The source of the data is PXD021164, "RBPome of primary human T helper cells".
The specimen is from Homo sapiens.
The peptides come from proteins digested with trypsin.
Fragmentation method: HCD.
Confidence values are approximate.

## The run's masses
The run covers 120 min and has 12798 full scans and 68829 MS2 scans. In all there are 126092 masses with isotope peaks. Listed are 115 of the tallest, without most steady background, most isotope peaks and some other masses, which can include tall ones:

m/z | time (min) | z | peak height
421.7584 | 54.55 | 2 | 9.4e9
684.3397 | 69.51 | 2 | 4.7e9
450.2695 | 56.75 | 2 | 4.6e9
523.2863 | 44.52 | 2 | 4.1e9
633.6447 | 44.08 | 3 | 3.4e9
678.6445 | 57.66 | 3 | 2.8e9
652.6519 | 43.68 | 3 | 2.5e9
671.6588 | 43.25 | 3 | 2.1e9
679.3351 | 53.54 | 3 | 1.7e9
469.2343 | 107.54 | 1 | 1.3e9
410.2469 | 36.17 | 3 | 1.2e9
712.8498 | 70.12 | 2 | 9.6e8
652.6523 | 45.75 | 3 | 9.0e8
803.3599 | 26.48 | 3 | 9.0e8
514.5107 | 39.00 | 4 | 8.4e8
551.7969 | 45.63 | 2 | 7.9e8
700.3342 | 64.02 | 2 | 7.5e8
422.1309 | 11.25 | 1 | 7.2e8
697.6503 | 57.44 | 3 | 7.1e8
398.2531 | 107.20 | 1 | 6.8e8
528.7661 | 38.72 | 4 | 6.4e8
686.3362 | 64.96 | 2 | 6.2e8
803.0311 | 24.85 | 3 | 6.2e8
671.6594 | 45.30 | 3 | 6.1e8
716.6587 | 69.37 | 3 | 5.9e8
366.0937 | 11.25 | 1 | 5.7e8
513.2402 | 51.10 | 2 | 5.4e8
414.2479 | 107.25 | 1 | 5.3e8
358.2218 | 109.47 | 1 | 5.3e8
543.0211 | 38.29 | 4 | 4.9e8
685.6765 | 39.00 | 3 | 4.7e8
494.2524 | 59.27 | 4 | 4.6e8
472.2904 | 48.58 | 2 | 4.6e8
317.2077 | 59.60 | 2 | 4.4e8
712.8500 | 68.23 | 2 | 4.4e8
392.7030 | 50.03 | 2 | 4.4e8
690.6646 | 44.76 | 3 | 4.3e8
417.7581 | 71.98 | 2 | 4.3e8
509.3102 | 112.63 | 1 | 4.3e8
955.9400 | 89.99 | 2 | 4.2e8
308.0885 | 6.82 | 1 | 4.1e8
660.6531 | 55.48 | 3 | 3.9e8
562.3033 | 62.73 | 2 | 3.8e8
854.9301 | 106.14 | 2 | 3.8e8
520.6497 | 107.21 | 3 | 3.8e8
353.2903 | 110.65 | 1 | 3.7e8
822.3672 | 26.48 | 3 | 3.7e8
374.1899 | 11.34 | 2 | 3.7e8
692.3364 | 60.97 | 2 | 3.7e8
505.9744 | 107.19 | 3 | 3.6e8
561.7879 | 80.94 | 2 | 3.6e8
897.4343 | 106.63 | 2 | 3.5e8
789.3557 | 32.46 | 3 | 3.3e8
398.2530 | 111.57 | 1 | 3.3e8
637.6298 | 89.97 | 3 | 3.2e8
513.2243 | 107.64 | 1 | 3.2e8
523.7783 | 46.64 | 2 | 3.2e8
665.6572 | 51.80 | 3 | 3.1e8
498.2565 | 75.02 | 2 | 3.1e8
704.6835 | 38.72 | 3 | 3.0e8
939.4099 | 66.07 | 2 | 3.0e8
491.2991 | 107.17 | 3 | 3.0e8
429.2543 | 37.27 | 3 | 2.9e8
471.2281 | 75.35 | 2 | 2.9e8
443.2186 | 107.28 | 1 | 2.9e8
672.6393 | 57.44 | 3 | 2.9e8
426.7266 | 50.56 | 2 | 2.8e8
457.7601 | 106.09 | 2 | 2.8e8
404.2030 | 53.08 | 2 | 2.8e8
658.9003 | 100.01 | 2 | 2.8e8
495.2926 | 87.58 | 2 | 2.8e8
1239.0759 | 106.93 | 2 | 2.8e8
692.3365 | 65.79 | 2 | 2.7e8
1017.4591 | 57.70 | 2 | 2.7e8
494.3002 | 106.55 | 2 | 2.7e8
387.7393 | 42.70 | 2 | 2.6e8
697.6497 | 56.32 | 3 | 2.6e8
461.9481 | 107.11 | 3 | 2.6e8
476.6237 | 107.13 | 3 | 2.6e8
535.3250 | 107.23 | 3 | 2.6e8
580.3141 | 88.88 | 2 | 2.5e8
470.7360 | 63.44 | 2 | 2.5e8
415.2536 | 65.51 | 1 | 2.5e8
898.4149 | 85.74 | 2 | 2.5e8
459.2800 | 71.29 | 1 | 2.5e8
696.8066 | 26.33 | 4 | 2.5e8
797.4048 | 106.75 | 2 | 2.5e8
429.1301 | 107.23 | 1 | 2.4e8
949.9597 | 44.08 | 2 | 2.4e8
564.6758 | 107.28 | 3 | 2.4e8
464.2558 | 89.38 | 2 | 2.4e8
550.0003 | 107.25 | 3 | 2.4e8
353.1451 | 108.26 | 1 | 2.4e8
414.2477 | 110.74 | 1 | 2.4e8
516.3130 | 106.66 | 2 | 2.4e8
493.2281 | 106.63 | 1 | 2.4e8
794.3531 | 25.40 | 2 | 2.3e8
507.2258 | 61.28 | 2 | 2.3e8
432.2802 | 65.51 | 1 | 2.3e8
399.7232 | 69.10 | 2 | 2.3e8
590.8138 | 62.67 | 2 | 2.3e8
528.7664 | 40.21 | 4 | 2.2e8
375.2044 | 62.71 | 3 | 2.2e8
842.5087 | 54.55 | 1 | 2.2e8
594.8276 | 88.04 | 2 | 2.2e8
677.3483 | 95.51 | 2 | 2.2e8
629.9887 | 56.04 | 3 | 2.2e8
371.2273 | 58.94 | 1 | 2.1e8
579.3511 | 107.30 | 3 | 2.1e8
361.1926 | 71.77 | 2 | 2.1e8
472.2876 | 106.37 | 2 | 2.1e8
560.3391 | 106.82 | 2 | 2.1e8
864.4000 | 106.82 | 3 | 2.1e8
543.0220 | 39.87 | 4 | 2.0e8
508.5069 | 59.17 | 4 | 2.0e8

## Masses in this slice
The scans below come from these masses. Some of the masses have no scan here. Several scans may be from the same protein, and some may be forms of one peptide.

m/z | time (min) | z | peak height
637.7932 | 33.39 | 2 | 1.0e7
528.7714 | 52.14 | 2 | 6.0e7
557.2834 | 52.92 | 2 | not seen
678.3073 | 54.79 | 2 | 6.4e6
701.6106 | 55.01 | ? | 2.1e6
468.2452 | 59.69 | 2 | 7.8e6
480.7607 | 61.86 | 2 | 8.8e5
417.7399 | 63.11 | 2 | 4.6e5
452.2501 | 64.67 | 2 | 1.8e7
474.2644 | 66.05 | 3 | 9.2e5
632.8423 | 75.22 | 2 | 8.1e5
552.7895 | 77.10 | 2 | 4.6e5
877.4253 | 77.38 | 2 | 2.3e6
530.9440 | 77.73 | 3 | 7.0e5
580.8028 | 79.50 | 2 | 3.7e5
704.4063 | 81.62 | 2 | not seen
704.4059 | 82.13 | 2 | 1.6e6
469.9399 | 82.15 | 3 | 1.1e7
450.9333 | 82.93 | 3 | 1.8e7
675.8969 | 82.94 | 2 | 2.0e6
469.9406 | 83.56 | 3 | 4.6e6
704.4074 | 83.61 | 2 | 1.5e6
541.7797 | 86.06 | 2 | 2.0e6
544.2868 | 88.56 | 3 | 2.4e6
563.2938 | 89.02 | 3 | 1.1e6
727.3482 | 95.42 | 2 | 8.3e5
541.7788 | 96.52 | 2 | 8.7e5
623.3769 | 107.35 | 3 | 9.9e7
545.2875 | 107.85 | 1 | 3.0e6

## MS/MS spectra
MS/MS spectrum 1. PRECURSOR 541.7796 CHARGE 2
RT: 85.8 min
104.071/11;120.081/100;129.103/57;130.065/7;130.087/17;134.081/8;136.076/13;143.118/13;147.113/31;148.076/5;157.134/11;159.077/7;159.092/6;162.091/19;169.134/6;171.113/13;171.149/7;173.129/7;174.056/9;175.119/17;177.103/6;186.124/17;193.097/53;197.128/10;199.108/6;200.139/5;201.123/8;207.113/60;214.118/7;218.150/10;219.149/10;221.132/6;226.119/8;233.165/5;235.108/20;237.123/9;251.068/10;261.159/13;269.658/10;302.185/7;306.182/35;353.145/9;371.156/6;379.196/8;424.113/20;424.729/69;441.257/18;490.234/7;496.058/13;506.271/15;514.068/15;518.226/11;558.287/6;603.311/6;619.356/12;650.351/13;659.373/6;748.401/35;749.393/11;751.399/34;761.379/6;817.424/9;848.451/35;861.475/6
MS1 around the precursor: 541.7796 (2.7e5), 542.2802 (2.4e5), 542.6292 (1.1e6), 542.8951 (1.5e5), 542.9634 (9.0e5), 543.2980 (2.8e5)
Suggested sequence: FSPTD(cam)FLAK 70%
Peak labels:
- y1, 147.11
- y2, 218.15
- y5, 650.35
- y6, 751.40
- y7, 848.45
- y7(2+), 424.73
- b2, 235.11
- y1-H2O, 129.10
- y1-NH3, 130.09
- y2-H2O, 200.14
- y2-NH3, 201.12
- a2, 207.11
- internal PTD(cam)-H2O, 353.15
- internal PTD(cam), 371.16
- internal PTD(cam)F, 518.23
- imm. F, 120.08

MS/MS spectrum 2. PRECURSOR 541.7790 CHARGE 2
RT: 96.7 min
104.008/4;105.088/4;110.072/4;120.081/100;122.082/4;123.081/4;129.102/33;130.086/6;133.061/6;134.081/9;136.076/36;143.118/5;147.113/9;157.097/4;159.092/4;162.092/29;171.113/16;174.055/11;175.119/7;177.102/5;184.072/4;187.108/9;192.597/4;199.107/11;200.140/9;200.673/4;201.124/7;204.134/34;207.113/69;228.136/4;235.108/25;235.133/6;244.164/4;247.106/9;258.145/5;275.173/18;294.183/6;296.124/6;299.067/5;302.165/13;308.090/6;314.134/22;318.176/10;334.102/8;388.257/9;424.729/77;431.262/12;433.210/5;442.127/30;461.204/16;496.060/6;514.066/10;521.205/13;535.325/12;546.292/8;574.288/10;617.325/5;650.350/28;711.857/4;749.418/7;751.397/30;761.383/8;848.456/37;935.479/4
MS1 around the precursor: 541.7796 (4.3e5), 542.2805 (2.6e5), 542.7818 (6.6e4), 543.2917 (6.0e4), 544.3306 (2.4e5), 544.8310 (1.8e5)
Suggested sequence: unassigned

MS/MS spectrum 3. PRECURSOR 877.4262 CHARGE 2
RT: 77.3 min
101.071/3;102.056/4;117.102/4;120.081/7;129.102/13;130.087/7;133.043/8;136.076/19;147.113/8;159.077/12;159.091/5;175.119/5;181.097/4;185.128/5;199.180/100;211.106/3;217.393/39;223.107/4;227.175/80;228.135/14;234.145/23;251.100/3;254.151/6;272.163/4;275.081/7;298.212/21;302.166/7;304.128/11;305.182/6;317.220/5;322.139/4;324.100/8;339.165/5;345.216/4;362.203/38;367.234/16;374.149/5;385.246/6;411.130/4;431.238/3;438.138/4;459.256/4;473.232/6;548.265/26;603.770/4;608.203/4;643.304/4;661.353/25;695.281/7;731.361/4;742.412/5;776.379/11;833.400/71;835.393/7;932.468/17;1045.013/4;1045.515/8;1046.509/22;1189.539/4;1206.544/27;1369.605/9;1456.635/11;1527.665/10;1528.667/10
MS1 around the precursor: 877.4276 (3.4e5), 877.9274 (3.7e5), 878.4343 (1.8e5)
Suggested sequence: LIASYC(cam)NVGDIE(cam)GASK 90%
Peak labels:
- y1, 147.11
- y2, 234.15
- y3, 305.18
- y4, 362.20
- y5, 548.27
- y6, 661.35
- y7, 776.38
- y8, 833.40
- y9, 932.47
- y10, 1046.51
- y11, 1206.54
- y11(2+), 603.77
- y12, 1369.61
- y13, 1456.64
- y14, 1527.67
- b2, 227.18
- b3, 298.21
- b4, 385.25
- y1-H2O, 129.10
- y1-NH3, 130.09
- b4-H2O, 367.23
- a2, 199.18
- internal AS, 159.08
- internal IA, 185.13
- internal SY-CO, 223.11
- internal SY, 251.10
- internal C(cam)N, 275.08
- internal ASY-H2O, 304.13
- internal ASY, 322.14
- internal YC(cam), 324.10
- internal C(cam)NV, 374.15
- internal SYC(cam), 411.13
- imm. C(cam), 133.04
- imm. Y, 136.08
- y14 isotope, 1528.67

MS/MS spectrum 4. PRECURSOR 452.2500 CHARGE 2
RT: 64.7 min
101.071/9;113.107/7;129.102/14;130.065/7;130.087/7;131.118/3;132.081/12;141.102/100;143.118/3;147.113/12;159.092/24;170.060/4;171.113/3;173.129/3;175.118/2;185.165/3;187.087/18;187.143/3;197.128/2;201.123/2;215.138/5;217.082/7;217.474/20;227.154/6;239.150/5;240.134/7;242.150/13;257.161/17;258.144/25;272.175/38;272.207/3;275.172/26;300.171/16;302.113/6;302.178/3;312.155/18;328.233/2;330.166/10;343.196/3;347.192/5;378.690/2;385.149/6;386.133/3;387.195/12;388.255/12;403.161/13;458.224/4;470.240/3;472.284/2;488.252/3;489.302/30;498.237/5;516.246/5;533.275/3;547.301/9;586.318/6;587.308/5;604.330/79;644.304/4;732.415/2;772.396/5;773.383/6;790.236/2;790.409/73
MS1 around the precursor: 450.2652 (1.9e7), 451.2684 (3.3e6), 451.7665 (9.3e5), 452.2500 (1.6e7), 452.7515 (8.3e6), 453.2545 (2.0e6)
Suggested sequence: IWDTLQK 99%
Peak labels:
- y1, 147.11
- y2, 275.17
- y3, 388.26
- y4, 489.30
- y5, 604.33
- y6, 790.41
- b2, 300.17
- b4, 516.25
- y1-H2O, 129.10
- y1-NH3, 130.09
- y2-H2O, 257.16
- y2-NH3, 258.14
- y5-H2O, 586.32
- y5-NH3, 587.31
- y6-H2O, 772.40
- y6-NH3, 773.38
- b4-H2O, 498.24
- a2, 272.18
- a4, 488.25
- internal TL-CO, 187.14
- internal TL-H2O, 197.13
- internal TL, 215.14
- internal DT, 217.08
- internal LQ, 242.15
- internal WD, 302.11
- internal DTL-H2O, 312.16
- internal DTL, 330.17
- internal TLQ, 343.20
- internal WDT-H2O, 385.15
- internal WDT, 403.16
- internal DTLQ, 458.22
- imm. Q, 101.07
- imm. W, 159.09

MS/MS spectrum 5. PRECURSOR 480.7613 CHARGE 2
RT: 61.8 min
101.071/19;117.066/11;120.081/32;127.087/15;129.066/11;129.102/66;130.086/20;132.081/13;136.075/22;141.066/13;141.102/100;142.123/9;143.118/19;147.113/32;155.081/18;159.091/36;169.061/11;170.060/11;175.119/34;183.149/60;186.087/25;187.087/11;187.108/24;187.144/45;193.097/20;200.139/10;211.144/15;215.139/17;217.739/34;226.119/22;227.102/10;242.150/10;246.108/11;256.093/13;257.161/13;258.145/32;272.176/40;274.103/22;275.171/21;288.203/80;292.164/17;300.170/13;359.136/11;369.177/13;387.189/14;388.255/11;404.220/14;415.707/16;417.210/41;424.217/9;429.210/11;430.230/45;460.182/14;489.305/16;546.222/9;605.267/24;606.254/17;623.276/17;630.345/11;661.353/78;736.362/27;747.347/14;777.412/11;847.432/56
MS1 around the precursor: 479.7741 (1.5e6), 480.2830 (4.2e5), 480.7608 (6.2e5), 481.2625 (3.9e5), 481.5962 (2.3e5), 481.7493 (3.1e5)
Compared with scan 4, this peptide measures about 57.02 Da heavier. Shared peaks include that scan's b2, y1, y2, y3 and y4. Moved by the same mass: scan 4's y5 to 661.35, y6 to 847.43.
Suggested sequence: IWD(cam)TLQK 90%
Peak labels:
- y1, 147.11
- y2, 275.17
- y3, 388.26
- y4, 489.31
- y5, 661.35
- y6, 847.43
- y6(2+), 424.22
- b2, 300.17
- y1-H2O, 129.10
- y1-NH3, 130.09
- y2-H2O, 257.16
- y2-NH3, 258.15
- y6-NH3(2+), 415.71
- a2, 272.18
- internal D(cam)TL-H2O, 369.18
- internal D(cam)TL, 387.19
- internal WD(cam)T, 460.18
- imm. Q, 101.07
- imm. W, 159.09

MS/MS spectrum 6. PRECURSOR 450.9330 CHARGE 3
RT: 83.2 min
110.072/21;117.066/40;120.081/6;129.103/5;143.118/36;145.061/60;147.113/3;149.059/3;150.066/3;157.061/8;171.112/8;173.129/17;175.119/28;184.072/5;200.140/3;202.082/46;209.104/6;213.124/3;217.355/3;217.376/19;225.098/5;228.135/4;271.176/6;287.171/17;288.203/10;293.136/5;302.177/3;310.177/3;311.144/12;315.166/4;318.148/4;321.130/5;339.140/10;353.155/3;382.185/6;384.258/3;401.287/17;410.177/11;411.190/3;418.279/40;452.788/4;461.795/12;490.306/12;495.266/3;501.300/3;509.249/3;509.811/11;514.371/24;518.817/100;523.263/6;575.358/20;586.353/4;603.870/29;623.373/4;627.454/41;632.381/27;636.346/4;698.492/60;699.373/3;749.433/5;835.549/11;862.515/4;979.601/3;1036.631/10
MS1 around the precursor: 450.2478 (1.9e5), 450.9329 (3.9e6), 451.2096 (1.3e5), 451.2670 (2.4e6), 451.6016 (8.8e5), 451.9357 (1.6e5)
Suggested sequence: SGGLGGSHALLLLR 99%
Peak labels:
- y1, 175.12
- y2, 288.20
- y3, 401.29
- y4, 514.37
- y5, 627.45
- y6, 698.49
- y7, 835.55
- y7(2+), 418.28
- y8(2+), 461.80
- y9, 979.60
- y9(2+), 490.31
- y10, 1036.63
- y10(2+), 518.82
- y11(2+), 575.36
- y12(2+), 603.87
- y13(2+), 632.38
- b2, 145.06
- b3, 202.08
- b4, 315.17
- y2-NH3, 271.18
- y3-NH3, 384.26
- y8-H2O(2+), 452.79
- y10-H2O(2+), 509.81
- y13-H2O(2+), 623.37
- b3-H2O, 184.07
- b8-H2O(2+), 318.15
- a2, 117.07
- a4, 287.17
- internal GL-CO, 143.12
- internal GL, 171.11
- internal HA, 209.10
- internal SH, 225.10
- internal GGL, 228.14
- internal GGSH, 339.14
- internal GSHA, 353.16
- imm. H, 110.07

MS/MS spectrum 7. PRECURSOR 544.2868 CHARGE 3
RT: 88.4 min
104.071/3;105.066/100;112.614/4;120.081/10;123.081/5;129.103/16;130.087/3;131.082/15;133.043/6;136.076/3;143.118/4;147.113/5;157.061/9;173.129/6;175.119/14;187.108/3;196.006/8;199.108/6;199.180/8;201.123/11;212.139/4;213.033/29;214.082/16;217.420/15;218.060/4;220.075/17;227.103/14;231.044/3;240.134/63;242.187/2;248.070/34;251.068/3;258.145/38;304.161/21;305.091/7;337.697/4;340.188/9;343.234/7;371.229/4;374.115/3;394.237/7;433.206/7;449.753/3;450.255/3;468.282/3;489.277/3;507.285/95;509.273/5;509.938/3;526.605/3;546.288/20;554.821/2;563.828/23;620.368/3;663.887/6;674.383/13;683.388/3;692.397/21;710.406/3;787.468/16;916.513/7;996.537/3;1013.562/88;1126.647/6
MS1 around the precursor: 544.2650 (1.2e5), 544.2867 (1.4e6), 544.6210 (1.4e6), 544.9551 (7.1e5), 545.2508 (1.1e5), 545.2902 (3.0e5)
Suggested sequence: SC(cam)GSLLPELKLEER 99%
Peak labels:
- y1, 175.12
- y2, 304.16
- y3, 433.21
- y4, 546.29
- y5, 674.38
- y5(2+), 337.70
- y6, 787.47
- y6(2+), 394.24
- y7, 916.51
- y8, 1013.56
- y8(2+), 507.29
- y9, 1126.65
- y9(2+), 563.83
- y10(2+), 620.37
- y11(2+), 663.89
- y12(2+), 692.40
- b2, 248.07
- b3, 305.09
- y7-H2O(2+), 449.75
- y8-NH3, 996.54
- y9-H2O(2+), 554.82
- y12-H2O(2+), 683.39
- b4-H2O, 374.12
- a2, 220.08
- internal SL-CO, 173.13
- internal PE-CO, 199.11
- internal SL, 201.12
- internal C(cam)G, 218.06
- internal PE, 227.10
- internal GSL-H2O, 240.13
- internal LK, 242.19
- internal GSL, 258.15
- internal LPE, 340.19
- internal ELK, 371.23
- internal PELK, 468.28
- internal PELKLE, 710.41
- imm. C(cam), 133.04
- y7-H2O(2+) isotope, 450.26

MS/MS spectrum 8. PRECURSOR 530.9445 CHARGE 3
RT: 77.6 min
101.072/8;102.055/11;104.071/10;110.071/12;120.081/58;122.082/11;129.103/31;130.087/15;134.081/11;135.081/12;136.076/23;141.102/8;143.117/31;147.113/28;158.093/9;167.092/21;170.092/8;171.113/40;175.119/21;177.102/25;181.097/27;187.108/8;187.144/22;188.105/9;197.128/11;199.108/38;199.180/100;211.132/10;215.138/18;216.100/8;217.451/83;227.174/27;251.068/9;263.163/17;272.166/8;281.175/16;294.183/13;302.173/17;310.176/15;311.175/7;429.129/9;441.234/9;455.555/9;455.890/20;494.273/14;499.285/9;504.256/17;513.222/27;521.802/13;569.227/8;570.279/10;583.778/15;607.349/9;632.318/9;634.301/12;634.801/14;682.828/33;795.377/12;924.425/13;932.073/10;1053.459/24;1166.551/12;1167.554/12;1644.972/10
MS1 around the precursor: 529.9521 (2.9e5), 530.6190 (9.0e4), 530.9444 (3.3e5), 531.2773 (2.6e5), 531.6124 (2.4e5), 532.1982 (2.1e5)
Suggested sequence: IIPTLEEYQH(cam)YK 90%
Peak labels:
- y1, 147.11
- y2, 310.18
- y3, 504.26
- y4, 632.32
- y5, 795.38
- y6, 924.43
- y7, 1053.46
- y8, 1166.55
- y8(2+), 583.78
- y9(2+), 634.30
- y10(2+), 682.83
- y10(3+), 455.56
- b2, 227.17
- y1-H2O, 129.10
- y1-NH3, 130.09
- a2, 199.18
- internal PTLE, 441.23
- internal PTLEE, 570.28
- imm. Q, 101.07
- imm. E, 102.06
- imm. H, 110.07
- imm. Y, 136.08
- y9(2+) isotope, 634.80
- y8 isotope, 1167.55

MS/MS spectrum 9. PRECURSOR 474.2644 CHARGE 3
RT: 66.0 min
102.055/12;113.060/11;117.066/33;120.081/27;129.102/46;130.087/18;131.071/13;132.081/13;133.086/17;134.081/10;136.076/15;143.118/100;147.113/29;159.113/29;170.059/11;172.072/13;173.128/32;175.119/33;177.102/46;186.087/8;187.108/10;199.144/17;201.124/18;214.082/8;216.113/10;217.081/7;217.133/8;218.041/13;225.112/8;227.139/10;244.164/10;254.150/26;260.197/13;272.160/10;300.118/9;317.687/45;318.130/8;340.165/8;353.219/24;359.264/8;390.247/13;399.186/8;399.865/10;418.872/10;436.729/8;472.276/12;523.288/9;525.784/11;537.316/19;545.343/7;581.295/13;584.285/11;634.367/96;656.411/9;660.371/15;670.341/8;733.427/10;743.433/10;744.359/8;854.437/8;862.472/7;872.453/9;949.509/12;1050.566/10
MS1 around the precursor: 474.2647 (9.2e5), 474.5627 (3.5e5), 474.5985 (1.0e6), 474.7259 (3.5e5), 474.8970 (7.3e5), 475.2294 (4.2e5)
Suggested sequence: (cam)-ITVTSEVPFSKR 70%
Peak labels:
- y1, 175.12
- y3, 390.25
- y4, 537.32
- y5, 634.37
- y5(2+), 317.69
- y6, 733.43
- y7, 862.47
- y8, 949.51
- y9, 1050.57
- y9(2+), 525.78
- b2, 272.16
- b4, 472.28
- b2-H2O, 254.15
- b3-H2O, 353.22
- b6-H2O, 670.34
- a1, 143.12
- a2, 244.16
- internal TV-CO, 173.13
- internal TV, 201.12
- internal SE, 217.08
- internal TSE-H2O, 300.12
- internal TSE, 318.13
- imm. E, 102.06
- imm. F, 120.08

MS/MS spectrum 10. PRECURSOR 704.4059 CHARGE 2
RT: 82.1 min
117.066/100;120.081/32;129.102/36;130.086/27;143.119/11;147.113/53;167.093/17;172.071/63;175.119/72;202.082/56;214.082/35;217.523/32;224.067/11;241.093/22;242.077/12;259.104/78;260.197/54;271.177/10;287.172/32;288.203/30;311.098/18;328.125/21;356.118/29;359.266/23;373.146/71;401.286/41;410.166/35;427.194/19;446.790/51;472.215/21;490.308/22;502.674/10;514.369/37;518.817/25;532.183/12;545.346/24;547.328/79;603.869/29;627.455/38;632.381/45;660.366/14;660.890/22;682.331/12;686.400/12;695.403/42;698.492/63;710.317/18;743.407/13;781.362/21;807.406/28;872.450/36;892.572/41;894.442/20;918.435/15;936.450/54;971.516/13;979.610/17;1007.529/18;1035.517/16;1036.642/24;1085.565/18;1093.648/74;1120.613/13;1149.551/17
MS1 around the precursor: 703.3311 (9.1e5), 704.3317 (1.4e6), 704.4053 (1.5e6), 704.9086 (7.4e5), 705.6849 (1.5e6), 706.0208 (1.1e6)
Against scan 6, the neutral mass is about 57.02 Da heavier. Shared peaks include scan 6's b3, y1, y2, y3, y4, y5 and y6. Shifted by that mass, divided by the ion's charge: scan 6's y7 to 892.57, y7(2+) to 446.79, y8(2+) to 490.31, y9(2+) to 518.82, y10 to 1093.65.
Suggested sequence: SGGLGGSH(cam)ALLLLR 90%
Peak labels:
- y1, 175.12
- y2, 288.20
- y3, 401.29
- y4, 514.37
- y5, 627.46
- y6, 698.49
- y7, 892.57
- y7(2+), 446.79
- y8, 979.61
- y8(2+), 490.31
- y9(2+), 518.82
- y10, 1093.65
- y10(2+), 547.33
- y11(2+), 603.87
- y12(2+), 632.38
- y13(2+), 660.89
- b3, 202.08
- b8, 710.32
- b9, 781.36
- b10, 894.44
- b11, 1007.53
- b12, 1120.61
- y2-NH3, 271.18
- a2, 117.07
- a8, 682.33
- p-H2O(2+), 695.40

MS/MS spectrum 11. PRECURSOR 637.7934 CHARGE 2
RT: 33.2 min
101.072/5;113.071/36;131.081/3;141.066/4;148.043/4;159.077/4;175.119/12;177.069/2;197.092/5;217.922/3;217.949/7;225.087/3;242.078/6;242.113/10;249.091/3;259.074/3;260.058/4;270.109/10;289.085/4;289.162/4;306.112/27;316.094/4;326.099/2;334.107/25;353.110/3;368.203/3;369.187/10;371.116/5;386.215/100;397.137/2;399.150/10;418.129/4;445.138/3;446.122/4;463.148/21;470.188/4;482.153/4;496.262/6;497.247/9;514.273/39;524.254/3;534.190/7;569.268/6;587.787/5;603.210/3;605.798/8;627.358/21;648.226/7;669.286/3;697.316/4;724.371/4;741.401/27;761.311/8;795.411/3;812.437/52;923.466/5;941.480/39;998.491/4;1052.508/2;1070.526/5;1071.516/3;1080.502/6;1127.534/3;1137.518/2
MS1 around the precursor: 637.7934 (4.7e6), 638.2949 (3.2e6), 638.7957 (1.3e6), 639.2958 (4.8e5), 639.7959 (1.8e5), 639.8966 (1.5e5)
Suggested sequence: (cam)-M(ox)EEANIQPNR 65%; or M(ox)E(cam)EANIQPNR 10%
Same sequence; the site is what is uncertain.
Peak labels (first sequence):
- y1, 175.12
- y2, 289.16
- y3, 386.22
- y4, 514.27
- y5, 627.36
- y6, 741.40
- y7, 812.44
- y8, 941.48
- y9, 1070.53
- b2, 334.11
- b3, 463.15
- b4, 534.19
- b5, 648.23
- b6, 761.31
- y3-H2O, 368.20
- y3-NH3, 369.19
- y4-H2O, 496.26
- y4-NH3, 497.25
- y6-NH3, 724.37
- y7-NH3, 795.41
- y8-H2O, 923.47
- y9-H2O, 1052.51
- b2-CH4SO, 270.11
- b2-H2O, 316.09
- b3-CH4SO, 399.15
- b3-H2O, 445.14
- b4-CH4SO, 470.19
- b6-CH4SO, 697.32
- a1, 177.07
- a2, 306.11
- p-CH4SO(2+), 605.80
- imm. Q, 101.07

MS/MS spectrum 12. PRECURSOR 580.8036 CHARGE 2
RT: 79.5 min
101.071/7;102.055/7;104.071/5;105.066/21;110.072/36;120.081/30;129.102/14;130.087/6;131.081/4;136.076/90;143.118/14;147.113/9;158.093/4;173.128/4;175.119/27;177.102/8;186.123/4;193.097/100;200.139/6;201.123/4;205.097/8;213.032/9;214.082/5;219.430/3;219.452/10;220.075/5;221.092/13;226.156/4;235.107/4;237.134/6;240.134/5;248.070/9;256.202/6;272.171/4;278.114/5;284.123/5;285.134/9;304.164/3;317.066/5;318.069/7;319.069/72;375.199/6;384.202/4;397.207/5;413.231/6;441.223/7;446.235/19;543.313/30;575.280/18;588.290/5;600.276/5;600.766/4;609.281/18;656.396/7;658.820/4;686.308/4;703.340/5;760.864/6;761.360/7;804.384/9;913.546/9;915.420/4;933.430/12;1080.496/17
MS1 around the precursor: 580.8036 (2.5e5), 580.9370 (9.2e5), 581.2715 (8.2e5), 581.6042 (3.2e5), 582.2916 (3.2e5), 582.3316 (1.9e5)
Suggested sequence: SC(cam)GSLLPE(cam)LK 40%
Peak labels:
- y1, 147.11
- y4, 543.31
- y5, 656.40
- y8, 913.55
- b2, 248.07
- y1-H2O, 129.10
- y1-NH3, 130.09
- b6-H2O, 600.28
- a2, 220.08

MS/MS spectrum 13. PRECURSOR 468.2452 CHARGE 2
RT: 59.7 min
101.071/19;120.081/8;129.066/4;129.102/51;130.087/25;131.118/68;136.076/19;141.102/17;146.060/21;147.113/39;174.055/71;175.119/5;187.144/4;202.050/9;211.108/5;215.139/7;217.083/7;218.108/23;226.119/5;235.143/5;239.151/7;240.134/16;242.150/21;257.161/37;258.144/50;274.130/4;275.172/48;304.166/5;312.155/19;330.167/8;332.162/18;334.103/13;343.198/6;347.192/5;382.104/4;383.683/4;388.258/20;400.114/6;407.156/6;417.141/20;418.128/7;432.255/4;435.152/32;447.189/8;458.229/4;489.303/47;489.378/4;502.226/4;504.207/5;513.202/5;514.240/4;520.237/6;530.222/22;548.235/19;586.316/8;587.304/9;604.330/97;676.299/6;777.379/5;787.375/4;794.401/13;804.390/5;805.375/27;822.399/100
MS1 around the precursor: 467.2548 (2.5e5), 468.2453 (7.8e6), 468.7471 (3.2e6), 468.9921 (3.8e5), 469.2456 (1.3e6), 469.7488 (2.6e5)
Compared with scan 5, the neutral mass is about 25.03 Da lighter. The peaks in common include scan 5's y1, y2, y3 and y4. Moved by the same mass: that scan's y6 to 822.40.
Suggested sequence: IW(diox)DTLQK 90%
Peak labels:
- y1, 147.11
- y2, 275.17
- y3, 388.26
- y4, 489.30
- y5, 604.33
- y6, 822.40
- b2, 332.16
- b3, 447.19
- b4, 548.24
- y1-H2O, 129.10
- y1-NH3, 130.09
- y2-H2O, 257.16
- y2-NH3, 258.14
- y5-H2O, 586.32
- y5-NH3, 587.30
- y6-H2O, 804.39
- y6-NH3, 805.38
- b4-H2O, 530.22
- a2, 304.17
- a4, 520.24
- internal TL-CO, 187.14
- internal TL, 215.14
- internal DT, 217.08
- internal LQ, 242.15
- internal DTL-H2O, 312.16
- internal DTL, 330.17
- internal W(diox)D, 334.10
- internal TLQ, 343.20
- internal W(diox)DT-H2O, 417.14
- internal W(diox)DT, 435.15
- imm. Q, 101.07

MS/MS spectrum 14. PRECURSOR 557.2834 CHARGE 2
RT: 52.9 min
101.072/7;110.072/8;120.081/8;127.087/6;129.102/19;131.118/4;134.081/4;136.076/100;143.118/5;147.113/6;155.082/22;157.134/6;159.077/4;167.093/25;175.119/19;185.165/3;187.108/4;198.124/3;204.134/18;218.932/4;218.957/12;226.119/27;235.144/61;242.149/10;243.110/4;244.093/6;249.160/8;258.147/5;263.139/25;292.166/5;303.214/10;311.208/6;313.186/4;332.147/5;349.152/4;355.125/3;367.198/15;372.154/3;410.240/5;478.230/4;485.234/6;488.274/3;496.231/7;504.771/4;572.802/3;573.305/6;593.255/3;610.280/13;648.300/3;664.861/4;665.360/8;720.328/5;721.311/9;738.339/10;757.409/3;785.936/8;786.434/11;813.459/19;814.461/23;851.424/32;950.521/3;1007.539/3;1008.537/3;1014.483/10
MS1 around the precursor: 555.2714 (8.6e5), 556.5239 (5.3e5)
Suggested sequence: VYLQNE(cam)YK 35%; or VYLQNEYK(cam) 25%
Same sequence; the site is what is uncertain.
Peak labels (first sequence):
- y1, 147.11
- y3, 496.23
- y4, 610.28
- y5, 738.34
- y6, 851.42
- y7, 1014.48
- b2, 263.14
- y1-H2O, 129.10
- y2-H2O, 292.17
- y3-H2O, 478.23
- y4-NH3, 593.26
- y5-H2O, 720.33
- y5-NH3, 721.31
- a2, 235.14
- internal LQ, 242.15
- internal QN, 243.11
- imm. Q, 101.07
- imm. Y, 136.08

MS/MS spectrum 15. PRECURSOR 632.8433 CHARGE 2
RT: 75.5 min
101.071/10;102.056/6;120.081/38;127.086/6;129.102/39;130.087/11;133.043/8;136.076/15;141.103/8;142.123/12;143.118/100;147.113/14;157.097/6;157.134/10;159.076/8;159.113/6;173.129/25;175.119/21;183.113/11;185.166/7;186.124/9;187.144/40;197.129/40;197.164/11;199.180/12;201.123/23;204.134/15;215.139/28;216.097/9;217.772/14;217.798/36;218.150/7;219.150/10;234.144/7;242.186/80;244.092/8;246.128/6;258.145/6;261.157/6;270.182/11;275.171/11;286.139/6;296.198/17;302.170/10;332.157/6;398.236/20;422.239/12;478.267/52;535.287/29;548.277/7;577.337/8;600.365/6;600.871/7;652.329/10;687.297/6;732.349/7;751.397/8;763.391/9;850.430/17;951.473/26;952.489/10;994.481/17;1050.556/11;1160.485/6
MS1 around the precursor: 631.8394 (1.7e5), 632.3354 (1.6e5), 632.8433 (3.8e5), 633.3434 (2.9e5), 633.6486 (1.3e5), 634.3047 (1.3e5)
Suggested sequence: ITVTSE(cam)VPFSK 90%
Peak labels:
- y1, 147.11
- y2, 234.14
- y4, 478.27
- y5, 577.34
- y6, 763.39
- y7, 850.43
- y8, 951.47
- y9, 1050.56
- b2, 215.14
- y1-H2O, 129.10
- y1-NH3, 130.09
- b2-H2O, 197.13
- b3-H2O, 296.20
- a2, 187.14
- internal TVT, 302.17
- imm. F, 120.08

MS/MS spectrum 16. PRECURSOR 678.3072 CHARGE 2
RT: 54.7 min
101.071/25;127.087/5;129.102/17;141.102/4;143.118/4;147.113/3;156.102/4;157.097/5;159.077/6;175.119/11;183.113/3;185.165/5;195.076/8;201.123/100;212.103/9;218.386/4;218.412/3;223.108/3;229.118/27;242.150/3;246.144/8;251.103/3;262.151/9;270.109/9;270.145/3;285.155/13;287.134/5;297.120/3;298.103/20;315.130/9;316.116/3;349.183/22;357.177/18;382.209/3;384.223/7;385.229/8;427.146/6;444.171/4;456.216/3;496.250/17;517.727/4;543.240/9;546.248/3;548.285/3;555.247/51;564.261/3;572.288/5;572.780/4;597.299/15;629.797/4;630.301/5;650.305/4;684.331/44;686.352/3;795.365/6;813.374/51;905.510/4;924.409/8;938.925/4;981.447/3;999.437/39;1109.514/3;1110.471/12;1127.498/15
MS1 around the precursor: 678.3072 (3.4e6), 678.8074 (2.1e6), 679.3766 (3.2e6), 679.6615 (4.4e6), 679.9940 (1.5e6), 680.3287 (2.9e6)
Suggested sequence: DIQE(cam)ESTFSSR 90%
Peak labels:
- y1, 175.12
- y2, 262.15
- y3, 349.18
- y4, 496.25
- y5, 597.30
- y6, 684.33
- y7, 813.37
- y8, 999.44
- y9, 1127.50
- b2, 229.12
- b3, 357.18
- b4, 543.24
- y7-H2O, 795.37
- y9-NH3, 1110.47
- y9-H2O(2+), 555.25
- a2, 201.12
- internal IQ, 242.15
- internal QE(cam)-CO, 287.13
- internal QE(cam)-H2O, 297.12
- internal E(cam)E-H2O, 298.10
- internal QE(cam), 315.13
- internal E(cam)E, 316.12
- internal QE(cam)E, 444.17
- imm. Q, 101.07

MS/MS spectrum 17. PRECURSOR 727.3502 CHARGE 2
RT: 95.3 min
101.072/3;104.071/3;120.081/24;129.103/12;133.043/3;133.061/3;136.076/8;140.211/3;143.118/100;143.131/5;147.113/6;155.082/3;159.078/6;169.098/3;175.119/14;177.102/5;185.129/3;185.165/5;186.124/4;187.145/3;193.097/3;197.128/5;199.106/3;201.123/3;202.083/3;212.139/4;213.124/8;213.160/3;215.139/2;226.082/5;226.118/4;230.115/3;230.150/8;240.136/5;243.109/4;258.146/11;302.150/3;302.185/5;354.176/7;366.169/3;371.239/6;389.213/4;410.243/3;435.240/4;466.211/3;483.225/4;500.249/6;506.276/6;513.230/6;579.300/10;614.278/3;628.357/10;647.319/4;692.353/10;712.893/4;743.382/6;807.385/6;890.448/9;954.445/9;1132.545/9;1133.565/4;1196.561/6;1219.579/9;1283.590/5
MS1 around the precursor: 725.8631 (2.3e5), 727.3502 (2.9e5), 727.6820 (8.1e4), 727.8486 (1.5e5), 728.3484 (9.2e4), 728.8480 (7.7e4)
Suggested sequence: (cam)-ISNQFDWALM(ox)R 85%
Peak labels:
- y1, 175.12
- y3, 435.24
- y4, 506.28
- y5, 692.35
- y6, 807.39
- y7, 954.45
- y9, 1196.56
- y10, 1283.59
- b2, 258.15
- b4, 500.25
- b5, 647.32
- b9, 1132.55
- y3-CH4SO, 371.24
- y5-CH4SO, 628.36
- y6-CH4SO, 743.38
- b2-H2O, 240.14
- b3-H2O, 354.18
- b4-NH3, 483.23
- a1, 143.12
- a2, 230.15
- internal AL, 185.13
- internal SN, 202.08
- internal NQ, 243.11
- imm. Q, 101.07
- imm. F, 120.08

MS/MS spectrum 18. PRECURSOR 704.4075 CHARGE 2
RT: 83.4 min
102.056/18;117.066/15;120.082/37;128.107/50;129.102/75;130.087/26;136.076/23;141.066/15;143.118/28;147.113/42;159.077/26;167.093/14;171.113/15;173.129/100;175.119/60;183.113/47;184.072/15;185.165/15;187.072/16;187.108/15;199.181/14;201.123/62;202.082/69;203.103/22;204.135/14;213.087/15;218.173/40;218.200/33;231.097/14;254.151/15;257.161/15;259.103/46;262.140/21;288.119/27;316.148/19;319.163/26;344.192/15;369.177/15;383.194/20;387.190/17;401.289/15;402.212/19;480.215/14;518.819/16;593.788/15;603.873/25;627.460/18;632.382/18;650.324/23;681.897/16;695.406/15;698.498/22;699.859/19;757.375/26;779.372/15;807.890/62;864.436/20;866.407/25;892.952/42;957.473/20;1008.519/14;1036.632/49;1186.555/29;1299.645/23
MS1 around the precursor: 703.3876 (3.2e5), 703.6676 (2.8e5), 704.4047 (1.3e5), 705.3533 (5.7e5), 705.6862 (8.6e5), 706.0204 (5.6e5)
Same precursor as scan 10. A modification may sit on another residue here, which would move the fragments between the two sites. Recurring here: that scan's y1, y3, y5 and y6.
Suggested sequence: (cam)-SGGLGGSHALLLLR 85%
Peak labels:
- y1, 175.12
- y3, 401.29
- y5, 627.46
- y6, 698.50
- y10, 1036.63
- y10(2+), 518.82
- y12(2+), 603.87
- y13(2+), 632.38
- b2, 202.08
- b3, 259.10
- b2-H2O, 184.07
- a1, 117.07
- p-H2O(2+), 695.41

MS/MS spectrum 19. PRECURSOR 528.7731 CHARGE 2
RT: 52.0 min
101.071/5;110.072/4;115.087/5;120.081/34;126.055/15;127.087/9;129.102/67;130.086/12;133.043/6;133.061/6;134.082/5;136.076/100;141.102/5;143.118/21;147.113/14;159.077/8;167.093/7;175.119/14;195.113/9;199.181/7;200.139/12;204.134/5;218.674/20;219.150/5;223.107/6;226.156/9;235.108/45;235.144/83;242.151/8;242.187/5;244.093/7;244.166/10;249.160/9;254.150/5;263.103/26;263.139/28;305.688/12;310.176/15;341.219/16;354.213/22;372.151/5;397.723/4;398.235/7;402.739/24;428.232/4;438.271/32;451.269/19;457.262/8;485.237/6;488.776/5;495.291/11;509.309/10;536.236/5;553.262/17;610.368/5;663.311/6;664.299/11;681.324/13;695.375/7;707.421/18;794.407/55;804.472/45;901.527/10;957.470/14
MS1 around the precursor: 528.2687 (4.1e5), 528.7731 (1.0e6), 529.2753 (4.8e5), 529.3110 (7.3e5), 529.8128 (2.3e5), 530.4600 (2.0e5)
Suggested sequence: VYLQNEYK 99%
Peak labels:
- y1, 147.11
- y2, 310.18
- y4, 553.26
- y5, 681.32
- y6, 794.41
- y7, 957.47
- b2, 263.14
- y1-H2O, 129.10
- y1-NH3, 130.09
- y4-NH3, 536.24
- y5-H2O, 663.31
- y5-NH3, 664.30
- a2, 235.14
- internal QNE, 372.15
- internal LQNE, 485.24
- imm. Q, 101.07
- imm. Y, 136.08

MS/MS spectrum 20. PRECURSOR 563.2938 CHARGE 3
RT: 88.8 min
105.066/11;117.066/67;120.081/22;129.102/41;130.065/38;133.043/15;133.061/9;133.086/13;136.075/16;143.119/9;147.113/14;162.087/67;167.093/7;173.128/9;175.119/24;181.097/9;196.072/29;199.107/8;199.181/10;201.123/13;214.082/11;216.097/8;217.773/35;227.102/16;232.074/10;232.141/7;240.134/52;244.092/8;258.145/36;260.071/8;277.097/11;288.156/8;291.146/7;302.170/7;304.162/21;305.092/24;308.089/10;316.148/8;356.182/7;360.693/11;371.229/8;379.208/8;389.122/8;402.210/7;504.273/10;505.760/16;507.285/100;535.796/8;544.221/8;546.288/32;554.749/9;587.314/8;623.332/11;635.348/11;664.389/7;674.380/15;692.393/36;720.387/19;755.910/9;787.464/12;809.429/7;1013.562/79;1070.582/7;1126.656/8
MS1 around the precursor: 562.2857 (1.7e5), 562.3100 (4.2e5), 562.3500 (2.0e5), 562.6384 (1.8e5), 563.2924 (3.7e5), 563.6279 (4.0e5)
Relative to scan 7, the neutral mass is about 57.02 Da heavier. Shared peaks include scan 7's y2, y4, y5, y6, y8, y8(2+), y9 and y12(2+). Moved by the same mass: scan 7's b2 to 305.09.
Suggested sequence: (cam)-SC(cam)GSLLPELKLEER 65%
Peak labels:
- y1, 175.12
- y2, 304.16
- y4, 546.29
- y5, 674.38
- y6, 787.46
- y8, 1013.56
- y8(2+), 507.29
- y9, 1126.66
- y12(2+), 692.39
- b2, 305.09
- b5-H2O, 544.22
- a1, 117.07
- a2, 277.10
- internal GSL-H2O, 240.13
- internal GSL, 258.15
- internal ELK, 371.23
- imm. C(cam), 133.04

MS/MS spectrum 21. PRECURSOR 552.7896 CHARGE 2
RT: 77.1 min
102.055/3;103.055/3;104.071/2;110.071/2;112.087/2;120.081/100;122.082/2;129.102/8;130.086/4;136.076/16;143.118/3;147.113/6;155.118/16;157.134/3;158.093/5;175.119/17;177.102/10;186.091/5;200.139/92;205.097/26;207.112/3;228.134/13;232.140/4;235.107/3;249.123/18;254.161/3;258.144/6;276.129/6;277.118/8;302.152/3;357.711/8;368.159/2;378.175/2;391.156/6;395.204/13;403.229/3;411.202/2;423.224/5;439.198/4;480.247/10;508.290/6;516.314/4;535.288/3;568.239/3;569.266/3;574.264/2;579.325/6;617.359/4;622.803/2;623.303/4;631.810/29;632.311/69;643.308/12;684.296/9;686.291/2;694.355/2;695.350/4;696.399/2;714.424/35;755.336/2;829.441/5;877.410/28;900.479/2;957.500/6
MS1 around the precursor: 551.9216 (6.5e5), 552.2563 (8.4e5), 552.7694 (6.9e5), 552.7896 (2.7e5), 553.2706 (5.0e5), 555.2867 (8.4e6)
Suggested sequence: FGADPTLLDR 99%
Peak labels:
- y1, 175.12
- y3, 403.23
- y4, 516.31
- y5, 617.36
- y6(2+), 357.71
- y7, 829.44
- y8, 900.48
- y9, 957.50
- b2, 205.10
- b4, 391.16
- y1-NH3, 158.09
- y6-H2O, 696.40
- a2, 177.10
- imm. R-NH3, 112.09
- imm. F, 120.08

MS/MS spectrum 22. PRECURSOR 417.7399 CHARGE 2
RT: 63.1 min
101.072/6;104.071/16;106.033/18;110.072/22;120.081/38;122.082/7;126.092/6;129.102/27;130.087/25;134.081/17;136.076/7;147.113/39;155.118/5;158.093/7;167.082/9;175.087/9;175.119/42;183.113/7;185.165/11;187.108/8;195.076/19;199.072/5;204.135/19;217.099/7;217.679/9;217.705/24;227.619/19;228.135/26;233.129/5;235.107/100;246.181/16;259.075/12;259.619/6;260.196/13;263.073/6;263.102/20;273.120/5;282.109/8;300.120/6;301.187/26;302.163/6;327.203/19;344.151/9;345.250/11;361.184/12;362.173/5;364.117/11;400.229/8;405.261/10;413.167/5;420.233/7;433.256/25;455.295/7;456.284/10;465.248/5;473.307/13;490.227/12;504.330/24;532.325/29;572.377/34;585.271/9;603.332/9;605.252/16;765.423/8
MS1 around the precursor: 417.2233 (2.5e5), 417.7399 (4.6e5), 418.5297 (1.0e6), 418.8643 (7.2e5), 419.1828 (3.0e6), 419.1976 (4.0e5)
Suggested sequence: DFVQVVK 98%
Peak labels:
- y1, 147.11
- y2, 246.18
- y3, 345.25
- y4, 473.31
- y5, 572.38
- b2, 263.10
- b3, 362.17
- b4, 490.23
- y1-H2O, 129.10
- y1-NH3, 130.09
- y4-H2O, 455.30
- y4-NH3, 456.28
- a2, 235.11
- internal VQV, 327.20
- imm. Q, 101.07
- imm. F, 120.08

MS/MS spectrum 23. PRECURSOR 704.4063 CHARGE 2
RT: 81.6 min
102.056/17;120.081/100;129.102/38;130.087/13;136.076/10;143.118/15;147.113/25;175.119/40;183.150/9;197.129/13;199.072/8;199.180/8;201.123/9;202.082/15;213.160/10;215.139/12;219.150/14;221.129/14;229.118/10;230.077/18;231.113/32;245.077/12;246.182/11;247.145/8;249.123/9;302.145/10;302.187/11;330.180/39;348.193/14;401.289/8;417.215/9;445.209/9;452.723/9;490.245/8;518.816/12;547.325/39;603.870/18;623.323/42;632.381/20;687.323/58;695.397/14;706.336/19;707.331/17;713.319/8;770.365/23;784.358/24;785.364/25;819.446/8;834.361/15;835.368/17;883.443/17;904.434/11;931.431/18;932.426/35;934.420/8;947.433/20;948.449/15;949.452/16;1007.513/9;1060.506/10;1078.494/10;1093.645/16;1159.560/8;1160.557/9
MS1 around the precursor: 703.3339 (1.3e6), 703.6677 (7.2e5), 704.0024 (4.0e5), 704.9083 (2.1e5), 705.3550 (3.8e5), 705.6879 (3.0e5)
Suggested sequence: SGGLGGSH(cam)ALLLLR 35%
Peak labels:
- y1, 175.12
- y3, 401.29
- y9(2+), 518.82
- y10, 1093.65
- y10(2+), 547.33
- y11(2+), 603.87
- y12(2+), 632.38
- b3, 202.08
- p-H2O(2+), 695.40

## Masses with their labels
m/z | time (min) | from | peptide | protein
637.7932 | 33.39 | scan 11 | (cam)-M(ox)EEANIQPNR (uncertain) | LRPPRC, if the peptide is right
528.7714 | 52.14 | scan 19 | VYLQNEYK | LRPPRC
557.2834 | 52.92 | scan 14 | VYLQNE(cam)YK (only a guess) | LRPPRC, if the peptide is right
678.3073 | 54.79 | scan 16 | DIQE(cam)ESTFSSR | LRPPRC
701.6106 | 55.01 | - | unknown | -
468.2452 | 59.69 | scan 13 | IW(diox)DTLQK | LRPPRC
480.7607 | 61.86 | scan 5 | IWD(cam)TLQK | LRPPRC
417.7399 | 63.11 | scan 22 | DFVQVVK | TRANK1
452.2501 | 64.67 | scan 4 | IWDTLQK | LRPPRC
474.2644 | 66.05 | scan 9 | (cam)-ITVTSEVPFSKR (uncertain) | RPL22, if the peptide is right
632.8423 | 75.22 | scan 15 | ITVTSE(cam)VPFSK | RPL22
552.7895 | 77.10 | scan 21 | FGADPTLLDR | TRANK1
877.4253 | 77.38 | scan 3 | LIASYC(cam)NVGDIE(cam)GASK | LRPPRC
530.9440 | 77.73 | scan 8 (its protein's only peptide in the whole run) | IIPTLEEYQH(cam)YK | HNRNPK (rests on one peptide)
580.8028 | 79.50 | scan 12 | SC(cam)GSLLPE(cam)LK (only a guess) | LRPPRC, if the peptide is right
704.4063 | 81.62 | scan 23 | SGGLGGSH(cam)ALLLLR (only a guess) | LRPPRC, if the peptide is right
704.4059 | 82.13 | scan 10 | SGGLGGSH(cam)ALLLLR | LRPPRC
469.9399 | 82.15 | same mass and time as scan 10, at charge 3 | SGGLGGSH(cam)ALLLLR | LRPPRC
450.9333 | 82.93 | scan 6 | SGGLGGSHALLLLR | LRPPRC
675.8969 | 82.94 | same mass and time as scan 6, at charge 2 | SGGLGGSHALLLLR | LRPPRC
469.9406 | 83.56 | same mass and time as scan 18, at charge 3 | (cam)-SGGLGGSHALLLLR | LRPPRC
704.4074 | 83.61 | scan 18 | (cam)-SGGLGGSHALLLLR | LRPPRC
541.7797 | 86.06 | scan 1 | FSPTD(cam)FLAK (uncertain) | LRPPRC, if the peptide is right
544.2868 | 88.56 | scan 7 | SC(cam)GSLLPELKLEER | LRPPRC
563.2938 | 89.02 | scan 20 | (cam)-SC(cam)GSLLPELKLEER (uncertain) | LRPPRC, if the peptide is right
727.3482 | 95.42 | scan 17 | (cam)-ISNQFDWALM(ox)R | LRPPRC
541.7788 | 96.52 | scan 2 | unknown | -
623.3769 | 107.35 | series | likely an ethoxylated polymer, in a series 44.026 Da apart in neutral mass | -
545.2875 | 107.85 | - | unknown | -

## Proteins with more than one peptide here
- Scans 3, 4, 5, 6, 7, 10, 13, 16, 17, 18 and 19: 7 peptides of Leucine-rich PPR motif-containing protein, mitochondrial (LRPPRC, P42704). These scans cover residues 67-77, 79-89, 115-142, 149-155, 171-178 and 203-218 of its 1394 residues. Scans 1, 11, 12, 14, 20 and 23 may belong here too.
- Scans 21 and 22: 2 peptides of TPR and ankyrin repeat-containing protein 1 (TRANK1, O15050). These scans cover residues 270-279 and 1675-1681 of its 2925 residues.